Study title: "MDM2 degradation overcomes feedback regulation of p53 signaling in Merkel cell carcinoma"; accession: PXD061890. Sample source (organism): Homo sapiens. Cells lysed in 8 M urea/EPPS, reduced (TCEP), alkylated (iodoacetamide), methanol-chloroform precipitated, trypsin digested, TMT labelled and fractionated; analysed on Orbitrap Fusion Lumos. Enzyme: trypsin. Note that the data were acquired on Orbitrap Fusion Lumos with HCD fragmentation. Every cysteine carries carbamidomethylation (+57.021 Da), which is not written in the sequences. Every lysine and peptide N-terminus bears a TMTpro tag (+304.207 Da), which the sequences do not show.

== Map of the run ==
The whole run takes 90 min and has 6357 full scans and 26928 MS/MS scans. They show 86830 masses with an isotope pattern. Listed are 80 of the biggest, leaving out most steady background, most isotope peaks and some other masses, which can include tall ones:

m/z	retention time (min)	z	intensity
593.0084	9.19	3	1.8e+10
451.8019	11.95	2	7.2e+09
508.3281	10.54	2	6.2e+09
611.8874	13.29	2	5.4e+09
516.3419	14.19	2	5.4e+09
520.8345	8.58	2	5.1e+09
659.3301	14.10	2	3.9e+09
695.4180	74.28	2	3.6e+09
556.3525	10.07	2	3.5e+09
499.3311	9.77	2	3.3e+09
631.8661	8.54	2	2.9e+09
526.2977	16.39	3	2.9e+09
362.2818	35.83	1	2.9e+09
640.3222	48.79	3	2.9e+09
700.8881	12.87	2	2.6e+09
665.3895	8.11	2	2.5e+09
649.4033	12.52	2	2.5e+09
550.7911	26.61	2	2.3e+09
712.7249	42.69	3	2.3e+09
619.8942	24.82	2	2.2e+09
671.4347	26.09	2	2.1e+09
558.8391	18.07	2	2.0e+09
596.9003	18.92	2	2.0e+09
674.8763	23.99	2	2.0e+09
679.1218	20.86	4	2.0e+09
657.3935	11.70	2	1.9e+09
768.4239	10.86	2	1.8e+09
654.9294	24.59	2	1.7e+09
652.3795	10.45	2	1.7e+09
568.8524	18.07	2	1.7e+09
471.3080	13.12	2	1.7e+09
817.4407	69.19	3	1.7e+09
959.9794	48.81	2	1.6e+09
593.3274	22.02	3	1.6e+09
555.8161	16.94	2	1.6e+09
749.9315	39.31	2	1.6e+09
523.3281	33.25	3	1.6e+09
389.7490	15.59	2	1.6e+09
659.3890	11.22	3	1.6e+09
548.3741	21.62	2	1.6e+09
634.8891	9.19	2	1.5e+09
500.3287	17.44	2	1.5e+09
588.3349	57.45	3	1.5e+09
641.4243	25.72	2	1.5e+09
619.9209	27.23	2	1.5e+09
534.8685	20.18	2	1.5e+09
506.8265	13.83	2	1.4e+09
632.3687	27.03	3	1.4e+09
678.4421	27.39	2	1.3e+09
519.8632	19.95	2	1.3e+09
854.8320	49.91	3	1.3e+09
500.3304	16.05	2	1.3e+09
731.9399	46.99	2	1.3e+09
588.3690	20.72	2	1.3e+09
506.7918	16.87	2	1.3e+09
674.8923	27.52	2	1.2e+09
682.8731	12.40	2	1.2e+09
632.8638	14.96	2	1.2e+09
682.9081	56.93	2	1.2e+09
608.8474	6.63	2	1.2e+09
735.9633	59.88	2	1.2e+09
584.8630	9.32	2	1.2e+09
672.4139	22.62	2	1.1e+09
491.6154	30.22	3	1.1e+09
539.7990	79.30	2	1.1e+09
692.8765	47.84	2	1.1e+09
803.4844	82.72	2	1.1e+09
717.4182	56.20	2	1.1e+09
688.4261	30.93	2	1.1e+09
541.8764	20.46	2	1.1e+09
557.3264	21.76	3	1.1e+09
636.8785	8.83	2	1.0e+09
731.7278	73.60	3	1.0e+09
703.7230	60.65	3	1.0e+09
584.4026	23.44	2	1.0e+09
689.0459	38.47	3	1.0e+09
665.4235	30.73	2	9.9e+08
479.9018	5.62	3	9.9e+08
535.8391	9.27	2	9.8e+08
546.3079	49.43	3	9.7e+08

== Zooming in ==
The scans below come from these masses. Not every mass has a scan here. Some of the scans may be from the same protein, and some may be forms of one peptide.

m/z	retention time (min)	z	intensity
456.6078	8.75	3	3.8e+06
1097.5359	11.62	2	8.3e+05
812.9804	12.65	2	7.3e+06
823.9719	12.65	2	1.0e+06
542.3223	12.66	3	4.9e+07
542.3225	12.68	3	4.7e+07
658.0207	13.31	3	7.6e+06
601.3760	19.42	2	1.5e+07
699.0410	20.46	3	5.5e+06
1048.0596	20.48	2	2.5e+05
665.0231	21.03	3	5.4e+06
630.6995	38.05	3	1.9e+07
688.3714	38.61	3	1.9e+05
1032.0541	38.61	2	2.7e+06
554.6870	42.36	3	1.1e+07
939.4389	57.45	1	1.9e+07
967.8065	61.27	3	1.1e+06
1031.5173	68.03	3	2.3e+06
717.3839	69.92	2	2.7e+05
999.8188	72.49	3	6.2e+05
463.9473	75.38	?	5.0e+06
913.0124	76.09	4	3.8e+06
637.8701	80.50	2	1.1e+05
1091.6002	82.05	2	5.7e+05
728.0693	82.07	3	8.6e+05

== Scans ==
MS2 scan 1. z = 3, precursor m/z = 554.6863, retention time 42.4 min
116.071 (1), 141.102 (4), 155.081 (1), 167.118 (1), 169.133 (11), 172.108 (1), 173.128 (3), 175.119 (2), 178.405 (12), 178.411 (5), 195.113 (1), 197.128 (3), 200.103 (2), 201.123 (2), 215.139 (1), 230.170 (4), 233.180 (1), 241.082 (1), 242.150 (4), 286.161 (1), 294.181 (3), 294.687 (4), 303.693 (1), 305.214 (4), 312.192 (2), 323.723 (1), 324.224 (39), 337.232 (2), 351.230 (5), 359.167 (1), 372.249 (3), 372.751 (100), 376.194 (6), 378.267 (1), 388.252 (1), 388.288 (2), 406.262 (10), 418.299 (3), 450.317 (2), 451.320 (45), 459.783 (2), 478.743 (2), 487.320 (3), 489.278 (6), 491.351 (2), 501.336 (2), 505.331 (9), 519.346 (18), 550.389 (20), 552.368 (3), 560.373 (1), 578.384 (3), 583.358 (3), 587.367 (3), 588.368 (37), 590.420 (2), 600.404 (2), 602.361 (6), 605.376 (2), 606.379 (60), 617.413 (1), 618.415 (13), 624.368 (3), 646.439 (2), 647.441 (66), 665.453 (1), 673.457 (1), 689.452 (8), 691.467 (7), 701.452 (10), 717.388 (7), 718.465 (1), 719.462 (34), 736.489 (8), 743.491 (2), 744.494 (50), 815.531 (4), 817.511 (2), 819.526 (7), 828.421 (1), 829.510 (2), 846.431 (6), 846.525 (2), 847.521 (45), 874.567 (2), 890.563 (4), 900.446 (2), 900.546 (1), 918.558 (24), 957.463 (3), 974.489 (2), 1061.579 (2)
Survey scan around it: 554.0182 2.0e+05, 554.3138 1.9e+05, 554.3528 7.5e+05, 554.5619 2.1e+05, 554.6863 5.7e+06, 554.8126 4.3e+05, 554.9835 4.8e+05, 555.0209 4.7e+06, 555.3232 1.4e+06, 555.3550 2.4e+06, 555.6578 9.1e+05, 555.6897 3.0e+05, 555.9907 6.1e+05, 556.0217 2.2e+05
Assignments: y(1) at 451.320, y(2) at 550.389, y(3) at 647.441, y(3)++ at 324.224, y(4) at 744.494, y(4)++ at 372.751, y(5) at 815.531, b(1) at 406.262, b(2) at 519.346, b(3) at 606.379, b(4) at 719.462, b(5) at 847.521, b(6) at 918.558, b(2)-H2O at 501.336, b(3)-H2O at 588.368, b(4)-H2O at 701.452, b(5)-H2O at 829.510, b(6)-H2O at 900.546, a(1) at 378.267, a(2) at 491.351, a(3) at 578.384, a(4) at 691.467, a(5) at 819.526, a(6) at 890.563, internal PP-CO at 167.118, internal PV-CO at 169.133, internal QA-CO at 172.108, internal LS-CO at 173.128, internal PP at 195.113, internal PV at 197.128, internal QA at 200.103, internal LS at 201.123, internal LQ at 242.150, internal PPV at 294.181, whole tag at 305.214
Ranked matches: {"TLSLQAPPVK": "secure"}

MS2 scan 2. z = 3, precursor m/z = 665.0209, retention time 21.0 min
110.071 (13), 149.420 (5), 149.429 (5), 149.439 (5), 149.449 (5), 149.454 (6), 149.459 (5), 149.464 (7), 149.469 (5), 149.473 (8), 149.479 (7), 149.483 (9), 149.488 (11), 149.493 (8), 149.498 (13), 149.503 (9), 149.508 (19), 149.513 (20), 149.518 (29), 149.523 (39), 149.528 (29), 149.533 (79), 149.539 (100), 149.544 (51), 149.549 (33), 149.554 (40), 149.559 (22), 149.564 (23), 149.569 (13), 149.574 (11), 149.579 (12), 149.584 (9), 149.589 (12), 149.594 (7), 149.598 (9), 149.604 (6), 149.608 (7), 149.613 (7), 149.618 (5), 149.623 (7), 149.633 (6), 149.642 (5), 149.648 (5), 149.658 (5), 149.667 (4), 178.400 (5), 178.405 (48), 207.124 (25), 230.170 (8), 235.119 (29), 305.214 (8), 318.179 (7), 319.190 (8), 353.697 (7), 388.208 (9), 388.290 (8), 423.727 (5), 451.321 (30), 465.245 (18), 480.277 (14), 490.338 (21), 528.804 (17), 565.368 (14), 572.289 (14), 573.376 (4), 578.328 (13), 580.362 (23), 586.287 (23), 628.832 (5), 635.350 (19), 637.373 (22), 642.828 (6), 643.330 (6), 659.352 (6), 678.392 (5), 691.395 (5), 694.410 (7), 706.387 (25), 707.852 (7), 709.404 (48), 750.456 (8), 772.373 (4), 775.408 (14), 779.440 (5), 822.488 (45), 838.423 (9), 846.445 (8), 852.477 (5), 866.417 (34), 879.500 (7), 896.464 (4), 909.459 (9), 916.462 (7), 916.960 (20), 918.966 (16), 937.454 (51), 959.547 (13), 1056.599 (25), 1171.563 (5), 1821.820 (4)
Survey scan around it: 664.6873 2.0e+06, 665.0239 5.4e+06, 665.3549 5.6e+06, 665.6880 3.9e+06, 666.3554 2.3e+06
Assignments: y(1) at 451.321, y(2) at 580.362, y(3) at 709.404, y(4) at 822.488, y(5) at 959.547, y(5)++ at 480.277, y(6) at 1056.599, y(6)++ at 528.804, b(1) at 465.245, b(2) at 578.328, b(3) at 635.350, b(4) at 706.387, b(5) at 866.417, b(6) at 937.454, b(8) at 1171.563, b(8)++ at 586.287, b(9)++ at 642.828, y(3)-H2O at 691.395, a(4) at 678.392, a(5) at 838.423, a(6) at 909.459, immonium H at 110.071, whole tag at 305.214, b(9)++ 13C at 643.330
Ranked matches: {"CLGACAPHLEEK": "secure"}

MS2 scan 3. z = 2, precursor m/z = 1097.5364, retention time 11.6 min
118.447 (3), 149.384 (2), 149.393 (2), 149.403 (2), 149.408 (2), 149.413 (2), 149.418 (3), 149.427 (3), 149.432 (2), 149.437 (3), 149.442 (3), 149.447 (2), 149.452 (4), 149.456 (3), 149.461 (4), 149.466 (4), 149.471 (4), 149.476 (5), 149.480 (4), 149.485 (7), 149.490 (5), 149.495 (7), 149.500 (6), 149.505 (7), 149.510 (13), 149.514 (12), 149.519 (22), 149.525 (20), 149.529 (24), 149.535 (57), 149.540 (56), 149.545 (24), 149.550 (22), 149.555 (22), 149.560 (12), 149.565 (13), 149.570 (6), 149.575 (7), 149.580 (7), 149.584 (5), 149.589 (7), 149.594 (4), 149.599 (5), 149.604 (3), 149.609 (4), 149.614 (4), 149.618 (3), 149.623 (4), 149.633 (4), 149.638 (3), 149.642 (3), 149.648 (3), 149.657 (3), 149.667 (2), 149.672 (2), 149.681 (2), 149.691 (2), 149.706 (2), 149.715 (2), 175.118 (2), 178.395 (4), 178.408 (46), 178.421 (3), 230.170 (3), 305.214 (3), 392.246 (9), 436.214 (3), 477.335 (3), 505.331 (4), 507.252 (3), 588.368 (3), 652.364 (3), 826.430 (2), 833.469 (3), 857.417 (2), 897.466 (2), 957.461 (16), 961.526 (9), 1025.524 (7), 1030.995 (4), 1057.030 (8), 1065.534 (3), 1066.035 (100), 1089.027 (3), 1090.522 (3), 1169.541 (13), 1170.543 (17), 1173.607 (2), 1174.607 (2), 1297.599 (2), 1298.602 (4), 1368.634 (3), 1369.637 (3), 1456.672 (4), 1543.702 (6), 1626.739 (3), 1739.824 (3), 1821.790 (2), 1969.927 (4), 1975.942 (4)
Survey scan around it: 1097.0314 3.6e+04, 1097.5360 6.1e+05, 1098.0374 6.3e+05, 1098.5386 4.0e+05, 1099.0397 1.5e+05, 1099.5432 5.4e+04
Assignments: y(1) at 175.118, y(4) at 436.214, y(5) at 507.252, y(9) at 957.461, y(11) at 1169.541, y(12) at 1297.599, y(13) at 1368.634, b(1) at 392.246, b(2) at 505.331, b(3) at 652.364, b(5) at 826.430, b(6) at 897.466, b(7) at 1025.524, b(3)-CH4SO at 588.368, b(6)-CH4SO at 833.469, b(7)-CH4SO at 961.526, b(9)-CH4SO at 1173.607, a(2) at 477.335, prec-CH4SO++ at 1065.534, prec-NH3++ at 1089.027, whole tag at 305.214, y(11) 13C at 1170.543, b(9)-CH4SO 13C at 1174.607, y(13) 13C at 1369.637
Ranked matches: {"SLM(+15.99)SSAQPDTSYVASSSR": "probable"}

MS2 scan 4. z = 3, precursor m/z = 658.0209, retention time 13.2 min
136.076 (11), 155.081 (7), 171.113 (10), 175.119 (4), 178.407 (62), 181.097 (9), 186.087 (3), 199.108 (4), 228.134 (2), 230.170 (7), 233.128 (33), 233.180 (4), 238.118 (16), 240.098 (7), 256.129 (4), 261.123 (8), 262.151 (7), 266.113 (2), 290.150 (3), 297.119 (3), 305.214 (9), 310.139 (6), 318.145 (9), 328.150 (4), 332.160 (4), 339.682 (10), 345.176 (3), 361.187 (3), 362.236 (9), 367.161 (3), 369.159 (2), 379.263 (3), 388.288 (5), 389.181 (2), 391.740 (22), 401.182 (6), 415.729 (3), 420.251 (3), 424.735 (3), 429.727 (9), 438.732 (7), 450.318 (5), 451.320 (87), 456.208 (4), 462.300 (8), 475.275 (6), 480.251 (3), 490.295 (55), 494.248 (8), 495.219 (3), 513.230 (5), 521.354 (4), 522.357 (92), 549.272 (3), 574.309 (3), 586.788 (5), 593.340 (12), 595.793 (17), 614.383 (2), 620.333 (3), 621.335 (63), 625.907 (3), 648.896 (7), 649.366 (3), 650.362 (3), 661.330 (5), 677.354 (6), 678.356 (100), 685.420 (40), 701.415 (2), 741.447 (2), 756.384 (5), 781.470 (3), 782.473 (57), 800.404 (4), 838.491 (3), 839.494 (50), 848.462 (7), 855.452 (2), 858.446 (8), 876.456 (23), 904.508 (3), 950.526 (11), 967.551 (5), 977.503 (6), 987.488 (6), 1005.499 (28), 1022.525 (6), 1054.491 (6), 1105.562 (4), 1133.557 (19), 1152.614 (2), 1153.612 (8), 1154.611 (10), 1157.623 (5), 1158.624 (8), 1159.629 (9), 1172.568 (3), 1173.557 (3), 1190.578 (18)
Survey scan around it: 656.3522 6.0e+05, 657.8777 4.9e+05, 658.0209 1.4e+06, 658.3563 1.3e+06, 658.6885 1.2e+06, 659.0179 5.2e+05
Assignments: y(1) at 451.320, y(2) at 522.357, y(3) at 685.420, y(4) at 782.473, y(4)++ at 391.740, y(5) at 839.494, y(5)++ at 420.251, y(6) at 967.551, b(1) at 362.236, b(2) at 490.295, b(3) at 621.335, b(4) at 678.356, b(6) at 876.456, b(7) at 1005.499, b(8) at 1133.557, b(9) at 1190.578, y(6)-NH3 at 950.526, b(4)-NH3 at 661.330, b(6)-H2O at 858.446, b(7)-H2O at 987.488, b(9)-H2O at 1172.568, b(9)-NH3 at 1173.557, a(2) at 462.300, a(3) at 593.340, a(4) at 650.362, a(6) at 848.462, a(7) at 977.503, a(8) at 1105.562, internal GP at 155.081, internal PT-CO at 171.113, internal PT-H2O at 181.097, internal QG at 186.087, internal PT at 199.108, internal PY-CO at 233.128, internal GPT-H2O at 238.118, internal GPT at 256.129, internal PY at 261.123, internal PTE-H2O at 310.139, internal GPY at 318.145, internal PTE at 328.150, internal PYA at 332.160, internal GPYA at 389.181, internal PTEQ at 456.208, internal PTEQG at 513.230, immonium Y at 136.076, whole tag at 305.214
Ranked matches: {"GQMGPTEQGPYAK": "secure"}

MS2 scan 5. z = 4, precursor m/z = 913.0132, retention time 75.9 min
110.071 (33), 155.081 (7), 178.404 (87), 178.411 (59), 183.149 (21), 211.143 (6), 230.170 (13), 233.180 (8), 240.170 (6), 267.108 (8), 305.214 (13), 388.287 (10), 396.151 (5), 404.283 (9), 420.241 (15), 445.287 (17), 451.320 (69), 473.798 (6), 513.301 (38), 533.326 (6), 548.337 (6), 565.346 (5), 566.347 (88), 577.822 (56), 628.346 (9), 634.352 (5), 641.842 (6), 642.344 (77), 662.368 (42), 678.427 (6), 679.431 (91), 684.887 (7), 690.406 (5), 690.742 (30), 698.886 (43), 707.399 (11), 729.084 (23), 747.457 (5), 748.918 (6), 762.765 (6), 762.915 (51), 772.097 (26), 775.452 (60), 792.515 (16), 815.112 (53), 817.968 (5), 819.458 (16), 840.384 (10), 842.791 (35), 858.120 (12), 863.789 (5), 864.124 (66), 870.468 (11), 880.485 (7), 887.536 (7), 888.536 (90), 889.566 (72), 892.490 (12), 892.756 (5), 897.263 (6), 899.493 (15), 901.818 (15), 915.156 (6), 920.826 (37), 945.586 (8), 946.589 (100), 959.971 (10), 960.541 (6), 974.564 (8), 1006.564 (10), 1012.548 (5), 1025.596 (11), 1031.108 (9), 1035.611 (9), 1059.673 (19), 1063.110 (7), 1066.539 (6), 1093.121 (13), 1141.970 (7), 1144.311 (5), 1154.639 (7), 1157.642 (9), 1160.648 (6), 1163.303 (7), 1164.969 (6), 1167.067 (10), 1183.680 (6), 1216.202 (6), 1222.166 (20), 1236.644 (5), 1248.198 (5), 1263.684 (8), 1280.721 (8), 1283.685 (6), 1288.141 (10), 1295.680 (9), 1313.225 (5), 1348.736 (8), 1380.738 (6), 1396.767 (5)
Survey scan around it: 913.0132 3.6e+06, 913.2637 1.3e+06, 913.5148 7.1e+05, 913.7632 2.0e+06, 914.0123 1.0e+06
Assignments: y(1) at 451.320, y(2) at 566.347, y(3) at 679.431, y(4) at 792.515, y(5) at 889.566, y(5)++ at 445.287, y(6) at 946.589, y(6)++ at 473.798, y(7) at 1059.673, y(12)++ at 1006.564, y(13)++ at 1063.110, y(15)++ at 1183.680, y(16)++ at 1248.198, b(1) at 420.241, b(2) at 533.326, b(3) at 662.368, b(4) at 775.452, b(5) at 888.536, b(6) at 1025.596, b(6)++ at 513.301, b(7) at 1154.639, b(7)++ at 577.822, b(8) at 1283.685, b(8)++ at 642.344, b(9) at 1396.767, b(9)++ at 698.886, b(10)++ at 762.915, b(11)++ at 819.458, b(12)++ at 1035.611, b(12)+++ at 690.742, b(13)++ at 1093.121, b(13)+++ at 729.084, b(14)++ at 1157.642, b(14)+++ at 772.097, b(15)++ at 1222.166, b(15)+++ at 815.112, b(16)++ at 1295.680, b(16)+++ at 864.124, b(17)+++ at 901.818, b(18)++ at 1380.738, b(18)+++ at 920.826, y(2)-H2O at 548.337, y(12)-CH4SO++ at 974.564, y(13)-CH4SO++ at 1031.108, y(16)-CH4SO++ at 1216.202, a(4) at 747.457, internal GP at 155.081, internal PI-CO at 183.149, internal PI at 211.143, internal HE at 267.108, internal HEE at 396.151, immonium H at 110.071, whole tag at 305.214
Ranked matches: {"DIEIIHEELQLKDEEM(+15.99)IGPIIDK": "secure"}

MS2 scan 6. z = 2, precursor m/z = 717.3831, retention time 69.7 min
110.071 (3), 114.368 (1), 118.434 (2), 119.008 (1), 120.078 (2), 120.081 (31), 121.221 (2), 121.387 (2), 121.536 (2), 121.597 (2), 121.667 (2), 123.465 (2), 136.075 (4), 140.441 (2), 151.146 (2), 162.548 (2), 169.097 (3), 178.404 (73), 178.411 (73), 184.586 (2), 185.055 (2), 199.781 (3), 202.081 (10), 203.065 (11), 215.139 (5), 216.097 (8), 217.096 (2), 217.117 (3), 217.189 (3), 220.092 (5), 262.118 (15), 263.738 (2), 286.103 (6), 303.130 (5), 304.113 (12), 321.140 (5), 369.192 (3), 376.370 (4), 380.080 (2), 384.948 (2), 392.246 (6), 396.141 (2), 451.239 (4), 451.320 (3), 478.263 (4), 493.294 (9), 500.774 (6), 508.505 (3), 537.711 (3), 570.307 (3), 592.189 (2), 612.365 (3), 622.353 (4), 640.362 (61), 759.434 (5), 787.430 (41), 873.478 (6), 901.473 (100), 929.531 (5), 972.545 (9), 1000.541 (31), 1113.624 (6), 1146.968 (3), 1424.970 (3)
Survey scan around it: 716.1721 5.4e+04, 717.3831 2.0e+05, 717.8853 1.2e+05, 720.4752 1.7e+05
Assignments: y(2) at 220.092, y(3) at 321.140, b(1) at 392.246, b(2) at 493.294, b(3) at 640.362, b(4) at 787.430, b(5) at 901.473, b(6) at 1000.541, b(7) at 1113.624, y(2)-H2O at 202.081, y(2)-NH3 at 203.065, y(3)-H2O at 303.130, y(3)-NH3 at 304.113, b(3)-H2O at 622.353, a(3) at 612.365, a(4) at 759.434, a(5) at 873.478, a(6) at 972.545, internal LT at 215.139, internal TN at 216.097, internal FN at 262.118, immonium F at 120.081
Ranked matches: {"STFFNVLTNS": "secure"}

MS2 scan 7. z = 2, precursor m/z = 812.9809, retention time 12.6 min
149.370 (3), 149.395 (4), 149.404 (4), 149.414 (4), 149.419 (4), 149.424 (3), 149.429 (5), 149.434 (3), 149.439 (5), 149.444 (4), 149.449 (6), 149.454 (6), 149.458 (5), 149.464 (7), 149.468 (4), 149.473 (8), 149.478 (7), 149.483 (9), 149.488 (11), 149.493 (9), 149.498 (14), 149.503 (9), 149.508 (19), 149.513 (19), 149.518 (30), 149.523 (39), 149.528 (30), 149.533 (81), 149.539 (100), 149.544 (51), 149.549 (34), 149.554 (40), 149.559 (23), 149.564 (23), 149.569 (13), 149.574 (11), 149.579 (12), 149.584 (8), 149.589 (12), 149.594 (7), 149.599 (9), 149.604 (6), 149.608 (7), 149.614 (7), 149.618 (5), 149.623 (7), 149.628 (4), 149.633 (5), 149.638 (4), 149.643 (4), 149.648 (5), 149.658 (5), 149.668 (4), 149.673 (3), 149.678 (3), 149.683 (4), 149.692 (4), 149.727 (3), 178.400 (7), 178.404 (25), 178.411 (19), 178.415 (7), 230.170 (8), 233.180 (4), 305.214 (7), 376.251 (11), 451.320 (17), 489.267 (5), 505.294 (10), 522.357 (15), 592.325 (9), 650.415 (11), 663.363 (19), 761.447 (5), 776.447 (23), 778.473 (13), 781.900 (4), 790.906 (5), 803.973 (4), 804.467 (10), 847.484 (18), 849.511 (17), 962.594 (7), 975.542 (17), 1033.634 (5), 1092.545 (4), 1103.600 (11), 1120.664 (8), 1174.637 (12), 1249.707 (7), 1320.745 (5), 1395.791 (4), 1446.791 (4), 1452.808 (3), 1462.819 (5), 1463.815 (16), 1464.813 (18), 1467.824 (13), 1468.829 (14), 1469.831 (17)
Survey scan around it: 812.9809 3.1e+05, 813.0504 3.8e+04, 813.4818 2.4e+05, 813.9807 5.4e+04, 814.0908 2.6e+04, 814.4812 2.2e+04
Assignments: y(1) at 451.320, y(2) at 522.357, y(3) at 650.415, y(4) at 778.473, y(5) at 849.511, y(6) at 962.594, y(7) at 1033.634, y(8) at 1120.664, y(9) at 1249.707, b(1) at 376.251, b(2) at 505.294, b(3) at 592.325, b(4) at 663.363, b(5) at 776.447, b(6) at 847.484, b(7) at 975.542, b(8) at 1103.600, b(9) at 1174.637, y(4)-NH3 at 761.447, prec-H2O++ at 803.973, prec-NH3++ at 804.467, whole tag at 305.214
Ranked matches: {"AESALAQQAK": "secure"}

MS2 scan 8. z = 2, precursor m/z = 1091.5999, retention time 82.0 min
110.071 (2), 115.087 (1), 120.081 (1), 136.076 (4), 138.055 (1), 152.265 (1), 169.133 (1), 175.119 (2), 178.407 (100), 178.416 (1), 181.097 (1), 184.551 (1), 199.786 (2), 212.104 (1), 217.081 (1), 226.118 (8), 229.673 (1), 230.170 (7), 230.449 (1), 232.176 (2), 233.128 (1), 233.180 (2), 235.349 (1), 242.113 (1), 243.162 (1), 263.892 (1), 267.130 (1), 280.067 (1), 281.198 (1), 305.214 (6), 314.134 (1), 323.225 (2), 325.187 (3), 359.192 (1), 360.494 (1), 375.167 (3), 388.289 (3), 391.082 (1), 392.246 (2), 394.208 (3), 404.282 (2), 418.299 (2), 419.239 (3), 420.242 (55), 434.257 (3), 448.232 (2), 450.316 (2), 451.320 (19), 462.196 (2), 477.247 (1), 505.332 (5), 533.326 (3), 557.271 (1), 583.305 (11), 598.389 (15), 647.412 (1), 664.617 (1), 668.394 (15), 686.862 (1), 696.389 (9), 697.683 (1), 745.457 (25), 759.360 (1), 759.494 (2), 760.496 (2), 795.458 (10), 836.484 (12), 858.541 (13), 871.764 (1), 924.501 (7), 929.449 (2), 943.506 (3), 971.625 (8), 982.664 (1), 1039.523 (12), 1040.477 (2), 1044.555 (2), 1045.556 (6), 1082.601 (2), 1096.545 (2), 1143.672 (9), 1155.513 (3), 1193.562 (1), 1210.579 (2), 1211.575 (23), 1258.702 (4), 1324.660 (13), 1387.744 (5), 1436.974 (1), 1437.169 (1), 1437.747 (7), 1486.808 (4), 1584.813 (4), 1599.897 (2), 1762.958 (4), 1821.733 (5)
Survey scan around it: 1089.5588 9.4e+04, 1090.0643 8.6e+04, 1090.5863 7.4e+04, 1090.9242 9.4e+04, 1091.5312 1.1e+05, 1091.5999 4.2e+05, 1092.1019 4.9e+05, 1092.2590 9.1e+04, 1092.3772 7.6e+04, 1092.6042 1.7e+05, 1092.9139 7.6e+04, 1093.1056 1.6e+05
Assignments: y(1) at 451.320, y(2) at 598.389, y(3) at 745.457, y(4) at 858.541, y(5) at 971.625, y(7) at 1143.672, y(8) at 1258.702, y(9) at 1387.744, y(10) at 1486.808, y(11) at 1599.897, y(12) at 1762.958, b(1) at 420.242, b(2) at 583.305, b(3) at 696.389, b(4) at 795.458, b(5) at 924.501, b(6) at 1039.523, b(7) at 1096.545, b(8) at 1211.575, b(9) at 1324.660, b(10) at 1437.747, b(11) at 1584.813, b(8)-H2O at 1193.562, a(1) at 392.246, a(3) at 668.394, prec-H2O++ at 1082.601, immonium F at 120.081, immonium Y at 136.076, whole tag at 305.214
Ranked matches: {"N(+0.98)YIVEDGDIIFFK": "secure"}

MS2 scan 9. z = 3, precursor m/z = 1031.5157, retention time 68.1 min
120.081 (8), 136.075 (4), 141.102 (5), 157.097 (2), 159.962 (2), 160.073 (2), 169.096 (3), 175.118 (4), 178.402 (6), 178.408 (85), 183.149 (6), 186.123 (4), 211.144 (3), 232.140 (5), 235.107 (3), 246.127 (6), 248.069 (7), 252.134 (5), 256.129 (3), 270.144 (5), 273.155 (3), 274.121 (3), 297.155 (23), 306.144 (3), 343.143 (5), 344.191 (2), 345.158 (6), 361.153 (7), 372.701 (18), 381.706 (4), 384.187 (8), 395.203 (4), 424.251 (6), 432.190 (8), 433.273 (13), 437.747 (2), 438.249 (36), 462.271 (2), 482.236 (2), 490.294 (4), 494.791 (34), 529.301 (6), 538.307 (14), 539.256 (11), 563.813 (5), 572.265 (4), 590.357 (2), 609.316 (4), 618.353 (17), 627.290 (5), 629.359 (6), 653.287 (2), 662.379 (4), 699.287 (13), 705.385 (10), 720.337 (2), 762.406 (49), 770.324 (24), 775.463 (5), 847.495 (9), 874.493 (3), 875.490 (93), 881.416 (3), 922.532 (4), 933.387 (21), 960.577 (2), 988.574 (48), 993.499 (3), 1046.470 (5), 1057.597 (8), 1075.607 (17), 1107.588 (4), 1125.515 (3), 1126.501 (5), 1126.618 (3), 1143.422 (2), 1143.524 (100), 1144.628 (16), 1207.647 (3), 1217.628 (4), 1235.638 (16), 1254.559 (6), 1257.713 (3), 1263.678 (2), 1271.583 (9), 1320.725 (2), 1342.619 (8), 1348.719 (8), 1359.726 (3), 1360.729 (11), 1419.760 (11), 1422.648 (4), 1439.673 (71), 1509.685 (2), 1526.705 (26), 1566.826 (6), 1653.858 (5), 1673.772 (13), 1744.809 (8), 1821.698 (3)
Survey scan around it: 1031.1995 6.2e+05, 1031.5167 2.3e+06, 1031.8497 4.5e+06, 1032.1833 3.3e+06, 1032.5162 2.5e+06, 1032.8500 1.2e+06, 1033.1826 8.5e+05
Assignments: y(1) at 175.118, y(2) at 232.140, y(3) at 395.203, y(4) at 482.236, y(5) at 539.256, y(6) at 699.287, y(7) at 770.324, y(8) at 933.387, y(9) at 1046.470, y(10) at 1143.524, y(10)++ at 572.265, y(11) at 1271.583, y(12) at 1342.619, y(13) at 1439.673, y(13)++ at 720.337, y(14) at 1526.705, y(15) at 1673.772, y(16) at 1744.809, b(1) at 433.273, b(2) at 490.294, b(3) at 618.353, b(4) at 705.385, b(5) at 762.406, b(6) at 875.490, b(7) at 988.574, b(8) at 1075.607, b(9) at 1235.638, b(10) at 1348.719, b(11) at 1419.760, b(12) at 1566.826, b(13) at 1653.858, y(10)-H2O at 1125.515, y(10)-NH3 at 1126.501, y(11)-NH3 at 1254.559, y(11)-H2O++ at 627.290, y(13)-NH3 at 1422.648, y(14)-NH3 at 1509.685, b(8)-H2O at 1057.597, b(9)-H2O at 1217.628, a(3) at 590.357, a(6) at 847.495, a(7) at 960.577, a(9) at 1207.647, a(10) at 1320.725, internal PA-CO at 141.102, internal PA at 169.096, internal PL-CO at 183.149, internal PL at 211.144, internal FS at 235.107, internal CI-CO at 246.127, internal SC at 248.069, internal SPA at 256.129, internal CI at 274.121, internal PAQ at 297.155, internal AFS at 306.144, internal ISC-H2O at 343.143, internal CIA at 345.158, internal ISC at 361.153, internal SPAQ at 384.187, internal SCIA at 432.190, immonium F at 120.081, immonium Y at 136.075
Ranked matches: {"QGQSGIISCIAFSPAQPLYACGSYGR": "secure"}

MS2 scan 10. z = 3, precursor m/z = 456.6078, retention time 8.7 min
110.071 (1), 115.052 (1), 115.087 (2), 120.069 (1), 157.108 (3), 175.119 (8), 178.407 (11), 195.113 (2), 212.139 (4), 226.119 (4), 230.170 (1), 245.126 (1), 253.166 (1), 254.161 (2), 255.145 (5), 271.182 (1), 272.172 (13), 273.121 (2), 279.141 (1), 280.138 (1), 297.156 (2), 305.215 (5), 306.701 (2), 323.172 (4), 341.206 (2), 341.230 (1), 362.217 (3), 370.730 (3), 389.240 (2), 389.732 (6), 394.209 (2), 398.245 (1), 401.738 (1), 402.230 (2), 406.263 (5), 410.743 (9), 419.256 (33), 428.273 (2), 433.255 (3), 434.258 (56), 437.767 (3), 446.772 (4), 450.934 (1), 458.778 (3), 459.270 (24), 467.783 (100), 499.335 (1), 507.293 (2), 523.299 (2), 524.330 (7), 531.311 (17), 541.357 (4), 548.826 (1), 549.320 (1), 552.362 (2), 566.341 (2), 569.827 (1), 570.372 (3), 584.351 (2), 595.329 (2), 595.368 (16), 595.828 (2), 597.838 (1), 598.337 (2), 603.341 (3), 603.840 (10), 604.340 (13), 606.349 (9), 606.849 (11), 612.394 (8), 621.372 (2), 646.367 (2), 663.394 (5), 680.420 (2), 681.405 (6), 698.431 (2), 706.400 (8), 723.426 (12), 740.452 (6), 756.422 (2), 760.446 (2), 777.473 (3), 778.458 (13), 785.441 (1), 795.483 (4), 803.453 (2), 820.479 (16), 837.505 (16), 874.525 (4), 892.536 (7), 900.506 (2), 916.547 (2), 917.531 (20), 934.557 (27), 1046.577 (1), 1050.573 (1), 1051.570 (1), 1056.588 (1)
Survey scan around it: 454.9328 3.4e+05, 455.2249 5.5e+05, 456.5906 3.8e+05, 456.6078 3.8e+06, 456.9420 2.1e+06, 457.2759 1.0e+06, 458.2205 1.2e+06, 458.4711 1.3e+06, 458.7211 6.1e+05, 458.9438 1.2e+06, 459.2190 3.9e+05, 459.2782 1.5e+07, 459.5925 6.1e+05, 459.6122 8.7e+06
Assignments: y(1) at 175.119, y(2) at 272.172, y(3) at 428.273, y(4) at 541.357, y(4)++ at 271.182, y(5) at 612.394, y(5)++ at 306.701, y(6) at 740.452, y(6)++ at 370.730, y(7) at 837.505, y(7)++ at 419.256, y(8) at 934.557, y(8)++ at 467.783, b(1) at 434.258, b(2) at 531.311, b(4) at 756.422, b(7)++ at 548.826, y(1)-H2O at 157.108, y(2)-H2O at 254.161, y(2)-NH3 at 255.145, y(4)-NH3 at 524.330, y(5)-NH3 at 595.368, y(6)-NH3 at 723.426, y(6)-NH3++ at 362.217, y(7)-NH3 at 820.479, y(7)-NH3++ at 410.743, y(8)-NH3 at 917.531, y(8)-NH3++ at 459.270, a(1) at 406.263, prec-NH3+++ at 450.934, internal PP at 195.113, internal PQ at 226.119, internal PQA at 297.156, internal PPQ at 323.172, internal ALR at 341.230, internal PPQA at 394.209, internal PPQAL at 507.293, internal PQALR at 566.341, internal PPQALR at 663.394, whole tag at 305.215
Ranked matches: {"EPPQALRPR": "secure"}

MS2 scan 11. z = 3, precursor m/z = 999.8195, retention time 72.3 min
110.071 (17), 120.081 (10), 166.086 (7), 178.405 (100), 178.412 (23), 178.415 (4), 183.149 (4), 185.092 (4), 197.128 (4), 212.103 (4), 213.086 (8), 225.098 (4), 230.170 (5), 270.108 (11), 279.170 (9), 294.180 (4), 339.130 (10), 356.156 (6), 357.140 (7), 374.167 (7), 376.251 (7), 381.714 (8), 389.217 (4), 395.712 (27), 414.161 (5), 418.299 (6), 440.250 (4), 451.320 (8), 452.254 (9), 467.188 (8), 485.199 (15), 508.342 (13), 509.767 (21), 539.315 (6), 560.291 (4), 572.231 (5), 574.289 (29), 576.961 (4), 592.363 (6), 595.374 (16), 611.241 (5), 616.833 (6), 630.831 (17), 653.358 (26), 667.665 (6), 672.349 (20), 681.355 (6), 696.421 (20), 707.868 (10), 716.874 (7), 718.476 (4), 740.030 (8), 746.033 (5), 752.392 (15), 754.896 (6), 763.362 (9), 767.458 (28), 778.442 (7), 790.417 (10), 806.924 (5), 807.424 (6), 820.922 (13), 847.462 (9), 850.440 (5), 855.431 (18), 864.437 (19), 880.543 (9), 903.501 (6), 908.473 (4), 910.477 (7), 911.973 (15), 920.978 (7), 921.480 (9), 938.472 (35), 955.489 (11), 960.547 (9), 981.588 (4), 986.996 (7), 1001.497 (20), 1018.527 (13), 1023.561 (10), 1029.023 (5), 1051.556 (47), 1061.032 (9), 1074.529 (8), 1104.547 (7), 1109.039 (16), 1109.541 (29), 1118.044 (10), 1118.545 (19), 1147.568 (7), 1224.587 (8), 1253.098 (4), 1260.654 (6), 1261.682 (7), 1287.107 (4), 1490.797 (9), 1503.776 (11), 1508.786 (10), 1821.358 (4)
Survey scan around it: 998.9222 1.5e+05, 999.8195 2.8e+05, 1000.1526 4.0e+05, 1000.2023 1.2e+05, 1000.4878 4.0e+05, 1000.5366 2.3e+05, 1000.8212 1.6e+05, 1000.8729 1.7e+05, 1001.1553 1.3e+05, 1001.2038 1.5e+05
Assignments: y(1) at 166.086, y(2) at 279.170, y(7) at 763.362, b(1) at 376.251, b(2) at 539.315, b(3) at 653.358, b(4) at 790.417, b(4)++ at 395.712, b(5) at 903.501, b(5)++ at 452.254, b(6) at 1018.527, b(6)++ at 509.767, b(7) at 1147.568, b(7)++ at 574.289, b(8) at 1260.654, b(8)++ at 630.831, b(9)++ at 681.355, b(10)++ at 716.874, b(11) at 1503.776, b(11)++ at 752.392, b(12)++ at 820.922, b(13)++ at 864.437, b(14)++ at 920.978, b(16)++ at 1074.529, b(17)++ at 1118.044, y(3)-H2O at 389.217, b(6)-NH3 at 1001.497, b(9)-H2O++ at 672.349, b(10)-H2O++ at 707.868, b(13)-H2O++ at 855.431, b(14)-H2O++ at 911.973, b(17)-H2O++ at 1109.039, b(17)-NH3++ at 1109.541, b(21)-H2O++ at 1287.107, internal SP at 185.092, internal PD at 213.086, internal HS at 225.098, internal PDG at 270.108, internal SPDG at 357.140, internal PDGSQ at 485.199, immonium H at 110.071, immonium F at 120.081, b(14)++ 13C at 921.480, b(17)++ 13C at 1118.545
Ranked matches: {"AYNHLDELTAAHSLCFSPDGSQLF": "secure"}

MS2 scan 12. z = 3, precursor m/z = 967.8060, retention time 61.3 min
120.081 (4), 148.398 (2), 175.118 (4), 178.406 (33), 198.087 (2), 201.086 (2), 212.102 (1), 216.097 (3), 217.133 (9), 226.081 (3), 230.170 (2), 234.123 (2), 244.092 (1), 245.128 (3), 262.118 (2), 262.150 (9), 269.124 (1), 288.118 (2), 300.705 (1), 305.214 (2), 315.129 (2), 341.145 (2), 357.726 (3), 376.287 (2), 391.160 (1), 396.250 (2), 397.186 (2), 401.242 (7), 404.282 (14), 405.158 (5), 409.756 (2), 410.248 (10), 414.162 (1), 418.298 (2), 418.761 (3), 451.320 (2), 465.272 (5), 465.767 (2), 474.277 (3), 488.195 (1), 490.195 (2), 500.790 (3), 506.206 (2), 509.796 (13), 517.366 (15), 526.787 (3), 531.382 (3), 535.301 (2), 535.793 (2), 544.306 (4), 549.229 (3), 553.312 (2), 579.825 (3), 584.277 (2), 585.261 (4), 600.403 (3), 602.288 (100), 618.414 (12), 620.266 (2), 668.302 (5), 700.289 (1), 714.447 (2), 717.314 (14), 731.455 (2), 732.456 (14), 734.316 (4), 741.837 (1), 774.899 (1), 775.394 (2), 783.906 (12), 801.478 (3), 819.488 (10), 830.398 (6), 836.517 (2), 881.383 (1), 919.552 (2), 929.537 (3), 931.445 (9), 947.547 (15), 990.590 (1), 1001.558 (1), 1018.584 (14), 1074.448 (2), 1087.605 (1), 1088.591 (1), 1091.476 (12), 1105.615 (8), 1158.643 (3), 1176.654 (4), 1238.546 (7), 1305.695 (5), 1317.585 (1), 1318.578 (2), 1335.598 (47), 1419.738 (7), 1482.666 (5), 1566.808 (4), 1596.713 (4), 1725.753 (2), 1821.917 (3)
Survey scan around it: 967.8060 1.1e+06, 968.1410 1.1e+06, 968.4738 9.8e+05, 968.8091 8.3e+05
Assignments: y(1) at 175.118, y(2) at 262.150, y(5) at 602.288, y(6) at 717.314, y(7) at 830.398, y(8) at 931.445, y(9) at 1091.476, y(10) at 1238.546, y(11) at 1335.598, y(11)++ at 668.302, y(12) at 1482.666, y(12)++ at 741.837, y(13) at 1596.713, y(14) at 1725.753, b(1) at 404.282, b(2) at 517.366, b(3) at 618.414, b(4) at 732.456, b(5) at 819.488, b(6) at 947.547, b(7) at 1018.584, b(8) at 1105.615, b(9) at 1176.654, b(10) at 1305.695, b(11) at 1419.738, b(12) at 1566.808, y(5)-H2O at 584.277, y(5)-NH3 at 585.261, y(6)-NH3 at 700.289, y(9)-NH3 at 1074.448, y(11)-H2O at 1317.585, y(11)-NH3 at 1318.578, b(3)-H2O at 600.403, b(4)-H2O at 714.447, b(5)-H2O at 801.478, b(6)-H2O at 929.537, b(7)-NH3 at 1001.558, b(8)-H2O at 1087.605, b(8)-NH3 at 1088.591, b(9)-H2O at 1158.643, a(1) at 376.287, a(6) at 919.552, a(7) at 990.590, internal TN-H2O at 198.087, internal AE at 201.086, internal PN at 212.102, internal TN at 216.097, internal FP-CO at 217.133, internal EN-H2O at 226.081, internal NF-CO at 234.123, internal EN at 244.092, internal FP at 245.128, internal NF at 262.118, internal SAE at 288.118, internal AEN at 315.129, internal PNE at 341.145, internal ENF at 391.160, internal PFC at 405.158, internal CTID at 490.195, internal PFCT at 506.206, internal PFCTID at 734.316, immonium F at 120.081, whole tag at 305.214
Ranked matches: {"VLTNSQASAENFPFCTIDPNESR": "secure"}

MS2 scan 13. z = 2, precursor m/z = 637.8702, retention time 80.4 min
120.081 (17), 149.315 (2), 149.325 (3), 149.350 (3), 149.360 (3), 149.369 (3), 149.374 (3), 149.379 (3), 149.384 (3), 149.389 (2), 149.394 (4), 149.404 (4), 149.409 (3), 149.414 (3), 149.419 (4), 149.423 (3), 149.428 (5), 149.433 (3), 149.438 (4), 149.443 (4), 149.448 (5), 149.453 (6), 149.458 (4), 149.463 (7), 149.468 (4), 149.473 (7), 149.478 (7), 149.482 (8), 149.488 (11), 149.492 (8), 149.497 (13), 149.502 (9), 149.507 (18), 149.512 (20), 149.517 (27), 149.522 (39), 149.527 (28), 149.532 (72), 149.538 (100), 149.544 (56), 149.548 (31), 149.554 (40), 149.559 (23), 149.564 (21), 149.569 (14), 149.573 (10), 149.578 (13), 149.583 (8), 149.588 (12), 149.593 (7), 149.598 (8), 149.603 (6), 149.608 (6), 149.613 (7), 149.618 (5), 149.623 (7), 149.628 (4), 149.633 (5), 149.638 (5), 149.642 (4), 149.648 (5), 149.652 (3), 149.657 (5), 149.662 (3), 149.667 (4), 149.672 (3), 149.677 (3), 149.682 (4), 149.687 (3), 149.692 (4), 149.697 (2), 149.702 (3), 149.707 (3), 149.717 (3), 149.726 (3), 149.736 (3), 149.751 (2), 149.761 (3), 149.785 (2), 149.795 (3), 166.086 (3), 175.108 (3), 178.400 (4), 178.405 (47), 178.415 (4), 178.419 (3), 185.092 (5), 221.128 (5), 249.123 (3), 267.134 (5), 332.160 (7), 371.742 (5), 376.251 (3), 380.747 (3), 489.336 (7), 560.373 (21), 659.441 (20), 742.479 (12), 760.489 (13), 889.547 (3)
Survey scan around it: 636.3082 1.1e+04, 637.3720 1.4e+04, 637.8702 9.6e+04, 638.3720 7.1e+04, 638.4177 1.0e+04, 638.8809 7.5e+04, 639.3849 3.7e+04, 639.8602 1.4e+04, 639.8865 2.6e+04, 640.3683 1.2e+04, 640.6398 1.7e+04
Assignments: y(1) at 166.086, y(2) at 267.134, b(1) at 376.251, b(2) at 489.336, b(3) at 560.373, b(4) at 659.441, b(5) at 760.489, y(2)-H2O at 249.123, b(5)-H2O at 742.479, b(6)-H2O at 889.547, immonium F at 120.081
Ranked matches: {"ALAVTFTTF": "probable"}

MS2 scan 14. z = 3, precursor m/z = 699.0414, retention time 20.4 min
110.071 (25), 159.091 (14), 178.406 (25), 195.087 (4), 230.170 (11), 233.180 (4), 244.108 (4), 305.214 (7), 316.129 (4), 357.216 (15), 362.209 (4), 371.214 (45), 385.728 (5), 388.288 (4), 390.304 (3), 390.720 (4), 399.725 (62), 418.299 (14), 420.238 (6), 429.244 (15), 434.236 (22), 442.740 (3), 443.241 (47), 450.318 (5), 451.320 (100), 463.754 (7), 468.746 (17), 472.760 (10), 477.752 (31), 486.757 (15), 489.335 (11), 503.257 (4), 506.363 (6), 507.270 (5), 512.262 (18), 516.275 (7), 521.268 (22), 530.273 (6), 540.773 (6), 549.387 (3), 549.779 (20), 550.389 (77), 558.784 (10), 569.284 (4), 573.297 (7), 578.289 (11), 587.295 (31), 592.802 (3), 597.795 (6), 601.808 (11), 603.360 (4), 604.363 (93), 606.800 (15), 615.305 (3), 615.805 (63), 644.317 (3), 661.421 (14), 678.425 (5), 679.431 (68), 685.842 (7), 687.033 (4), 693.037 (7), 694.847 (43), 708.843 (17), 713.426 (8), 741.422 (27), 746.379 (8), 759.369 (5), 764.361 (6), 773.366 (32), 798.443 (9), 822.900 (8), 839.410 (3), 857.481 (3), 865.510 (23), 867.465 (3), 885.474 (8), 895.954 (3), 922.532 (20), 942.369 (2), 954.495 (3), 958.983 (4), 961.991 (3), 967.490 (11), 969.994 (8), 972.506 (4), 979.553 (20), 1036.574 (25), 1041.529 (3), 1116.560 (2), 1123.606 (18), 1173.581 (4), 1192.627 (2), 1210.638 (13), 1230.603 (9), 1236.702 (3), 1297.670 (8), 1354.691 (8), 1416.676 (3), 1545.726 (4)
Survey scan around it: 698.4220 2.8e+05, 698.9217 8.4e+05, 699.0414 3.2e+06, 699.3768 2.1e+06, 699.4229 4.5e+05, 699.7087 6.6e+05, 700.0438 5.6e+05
Assignments: y(1) at 451.320, y(2) at 550.389, y(3) at 679.431, y(4) at 865.510, y(5) at 922.532, y(6) at 979.553, y(7) at 1036.574, y(8) at 1123.606, y(9) at 1210.638, y(10) at 1297.670, y(11) at 1354.691, y(12)++ at 746.379, y(14)++ at 839.410, b(1) at 418.299, b(2) at 489.335, b(3) at 604.363, b(4) at 741.422, b(4)++ at 371.214, b(5) at 798.443, b(5)++ at 399.725, b(6) at 885.474, b(6)++ at 443.241, b(7) at 972.506, b(7)++ at 486.757, b(8)++ at 530.273, b(9) at 1116.560, b(9)++ at 558.784, b(10) at 1173.581, b(10)++ at 587.295, b(11) at 1230.603, b(11)++ at 615.805, b(12) at 1416.676, b(12)++ at 708.843, b(13) at 1545.726, b(13)++ at 773.366, b(14)++ at 822.900, y(3)-H2O at 661.421, y(9)-H2O at 1192.627, b(4)-H2O++ at 362.209, b(5)-H2O++ at 390.720, b(6)-H2O at 867.465, b(6)-H2O++ at 434.236, b(7)-H2O at 954.495, b(7)-H2O++ at 477.752, b(8)-H2O at 1041.529, b(8)-H2O++ at 521.268, b(9)-H2O++ at 549.779, b(10)-H2O++ at 578.289, b(11)-H2O++ at 606.800, b(13)-H2O++ at 764.361, a(1) at 390.304, a(4) at 713.426, a(6) at 857.481, prec-H2O+++ at 693.037, internal HG at 195.087, internal GW at 244.108, internal WE at 316.129, immonium H at 110.071, immonium W at 159.091, whole tag at 305.214
Ranked matches: {"LADHGSSSGGGWEVK": "secure"}

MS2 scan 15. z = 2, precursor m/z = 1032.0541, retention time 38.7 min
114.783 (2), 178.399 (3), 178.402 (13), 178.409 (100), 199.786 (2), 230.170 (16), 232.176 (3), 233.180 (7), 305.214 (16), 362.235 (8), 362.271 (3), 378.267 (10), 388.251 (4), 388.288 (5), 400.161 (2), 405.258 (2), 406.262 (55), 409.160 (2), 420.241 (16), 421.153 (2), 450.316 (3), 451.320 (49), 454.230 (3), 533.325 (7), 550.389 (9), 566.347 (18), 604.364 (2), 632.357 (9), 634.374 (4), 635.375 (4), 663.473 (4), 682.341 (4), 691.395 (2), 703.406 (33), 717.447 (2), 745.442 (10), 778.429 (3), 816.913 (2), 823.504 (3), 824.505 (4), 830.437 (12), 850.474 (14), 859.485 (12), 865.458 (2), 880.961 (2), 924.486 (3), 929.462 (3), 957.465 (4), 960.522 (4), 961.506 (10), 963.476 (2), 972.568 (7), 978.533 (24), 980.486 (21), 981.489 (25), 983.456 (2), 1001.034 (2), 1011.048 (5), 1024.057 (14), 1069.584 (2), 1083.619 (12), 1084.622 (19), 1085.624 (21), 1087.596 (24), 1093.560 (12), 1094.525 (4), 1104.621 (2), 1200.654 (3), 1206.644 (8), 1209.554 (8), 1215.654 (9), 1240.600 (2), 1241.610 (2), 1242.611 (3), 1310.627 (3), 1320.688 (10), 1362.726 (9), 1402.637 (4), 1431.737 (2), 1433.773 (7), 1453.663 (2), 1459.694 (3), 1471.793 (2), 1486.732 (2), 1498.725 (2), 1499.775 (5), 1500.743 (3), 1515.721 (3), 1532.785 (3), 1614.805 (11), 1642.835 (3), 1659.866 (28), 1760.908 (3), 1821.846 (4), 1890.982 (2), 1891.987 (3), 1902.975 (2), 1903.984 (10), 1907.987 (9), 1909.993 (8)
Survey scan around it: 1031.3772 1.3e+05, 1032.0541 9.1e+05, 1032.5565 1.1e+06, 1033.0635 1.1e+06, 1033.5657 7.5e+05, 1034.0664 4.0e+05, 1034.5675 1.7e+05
Assignments: y(1) at 451.320, y(2) at 550.389, y(3) at 663.473, y(4) at 823.504, y(6) at 1083.619, b(1) at 420.241, b(2) at 533.325, b(3) at 634.374, b(4) at 691.395, b(5) at 778.429, b(6) at 865.458, b(7) at 980.486, b(9) at 1240.600, whole tag at 305.214, b(7) 13C at 981.489, b(9) 13C at 1241.610, b(9) 13C2 at 1242.611
Ranked matches: {"DITGSSDPYCIVK": "secure"}

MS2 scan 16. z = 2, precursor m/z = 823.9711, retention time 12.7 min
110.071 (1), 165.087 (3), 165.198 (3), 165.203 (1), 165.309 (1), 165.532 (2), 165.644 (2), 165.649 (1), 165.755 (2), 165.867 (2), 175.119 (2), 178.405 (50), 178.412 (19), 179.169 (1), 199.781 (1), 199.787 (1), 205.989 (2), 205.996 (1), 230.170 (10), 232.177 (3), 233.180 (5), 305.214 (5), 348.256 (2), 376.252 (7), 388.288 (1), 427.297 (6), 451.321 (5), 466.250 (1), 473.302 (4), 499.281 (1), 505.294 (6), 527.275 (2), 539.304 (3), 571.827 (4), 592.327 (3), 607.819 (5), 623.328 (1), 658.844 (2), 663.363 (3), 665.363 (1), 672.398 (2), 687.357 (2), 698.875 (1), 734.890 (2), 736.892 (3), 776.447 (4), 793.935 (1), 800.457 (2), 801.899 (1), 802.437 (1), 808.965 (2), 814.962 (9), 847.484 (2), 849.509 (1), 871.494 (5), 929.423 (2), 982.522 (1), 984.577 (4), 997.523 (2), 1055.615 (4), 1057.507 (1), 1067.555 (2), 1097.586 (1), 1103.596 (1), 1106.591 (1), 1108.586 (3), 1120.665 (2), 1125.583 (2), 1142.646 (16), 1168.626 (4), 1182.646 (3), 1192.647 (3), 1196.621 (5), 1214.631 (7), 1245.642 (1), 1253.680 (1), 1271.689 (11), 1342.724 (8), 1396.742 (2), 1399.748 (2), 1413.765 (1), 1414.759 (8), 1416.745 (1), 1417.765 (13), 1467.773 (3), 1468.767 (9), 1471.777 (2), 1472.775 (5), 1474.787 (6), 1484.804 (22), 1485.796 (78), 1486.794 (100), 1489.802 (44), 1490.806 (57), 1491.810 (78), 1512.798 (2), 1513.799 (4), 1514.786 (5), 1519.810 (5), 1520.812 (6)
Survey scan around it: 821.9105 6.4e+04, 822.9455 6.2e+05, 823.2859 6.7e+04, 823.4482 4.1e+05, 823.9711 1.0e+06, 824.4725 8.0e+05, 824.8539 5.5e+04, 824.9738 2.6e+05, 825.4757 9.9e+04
Assignments: no ion series assigned
Ranked matches: unassigned

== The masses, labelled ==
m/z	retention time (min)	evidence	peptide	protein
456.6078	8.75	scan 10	EPPQALRPR	CLCC1
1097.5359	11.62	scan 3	SLM(+15.99)SSAQPDTSYVASSSR	WRAP53
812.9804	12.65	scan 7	AESALAQQAK	KIF2C
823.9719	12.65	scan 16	unknown	-
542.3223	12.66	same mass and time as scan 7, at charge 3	AESALAQQAK	KIF2C
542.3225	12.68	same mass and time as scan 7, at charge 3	AESALAQQAK	KIF2C
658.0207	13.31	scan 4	GQMGPTEQGPYAK	CLCC1
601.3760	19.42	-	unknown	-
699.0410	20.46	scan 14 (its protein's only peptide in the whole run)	LADHGSSSGGGWEVK	RBM10 (rests on one peptide)
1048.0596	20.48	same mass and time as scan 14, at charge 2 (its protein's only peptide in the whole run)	LADHGSSSGGGWEVK	RBM10 (rests on one peptide)
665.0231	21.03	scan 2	CLGACAPHLEEK	XYLB
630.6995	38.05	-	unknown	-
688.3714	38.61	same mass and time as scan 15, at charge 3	DITGSSDPYCIVK	RASA4 (or a close relative)
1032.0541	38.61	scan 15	DITGSSDPYCIVK	RASA4 (or a close relative)
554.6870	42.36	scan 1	TLSLQAPPVK	RASA4 (or a close relative)
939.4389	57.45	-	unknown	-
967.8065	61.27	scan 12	VLTNSQASAENFPFCTIDPNESR	OLA1
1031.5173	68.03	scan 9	QGQSGIISCIAFSPAQPLYACGSYGR	WRAP53
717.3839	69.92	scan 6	STFFNVLTNS	OLA1
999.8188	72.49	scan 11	AYNHLDELTAAHSLCFSPDGSQLF	WRAP53
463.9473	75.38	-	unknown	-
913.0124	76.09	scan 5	DIEIIHEELQLKDEEM(+15.99)IGPIIDK	OLA1
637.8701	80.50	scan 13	ALAVTFTTF	CLCC1
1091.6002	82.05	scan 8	N(+0.98)YIVEDGDIIFFK	OLA1
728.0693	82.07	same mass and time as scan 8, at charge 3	N(+0.98)YIVEDGDIIFFK	OLA1

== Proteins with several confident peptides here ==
- Scans 1 and 15: 2 peptides of Ras GTPase-activating protein 4 (RASA4, O43374). These scans cover residues 21-33 and 560-569 of its 803 residues. Each could also come from a close relative.
- Scans 3, 9 and 11: 3 peptides of Telomerase Cajal body protein 1 (WRAP53, Q9BUR4). These scans cover residues 233-250, 270-293 and 322-347 of its 548 residues.
- Scans 4, 10 and 13: 3 peptides of Chloride channel CLIC-like protein 1 (CLCC1, Q96S66). These scans cover residues 299-307, 369-377 and 402-414 of its 551 residues.
- Scans 5, 6, 8 and 12: 4 peptides of Obg-like ATPase 1 (OLA1, Q9NTK5). These scans cover residues 36-63, 144-166 and 374-386 of its 396 residues.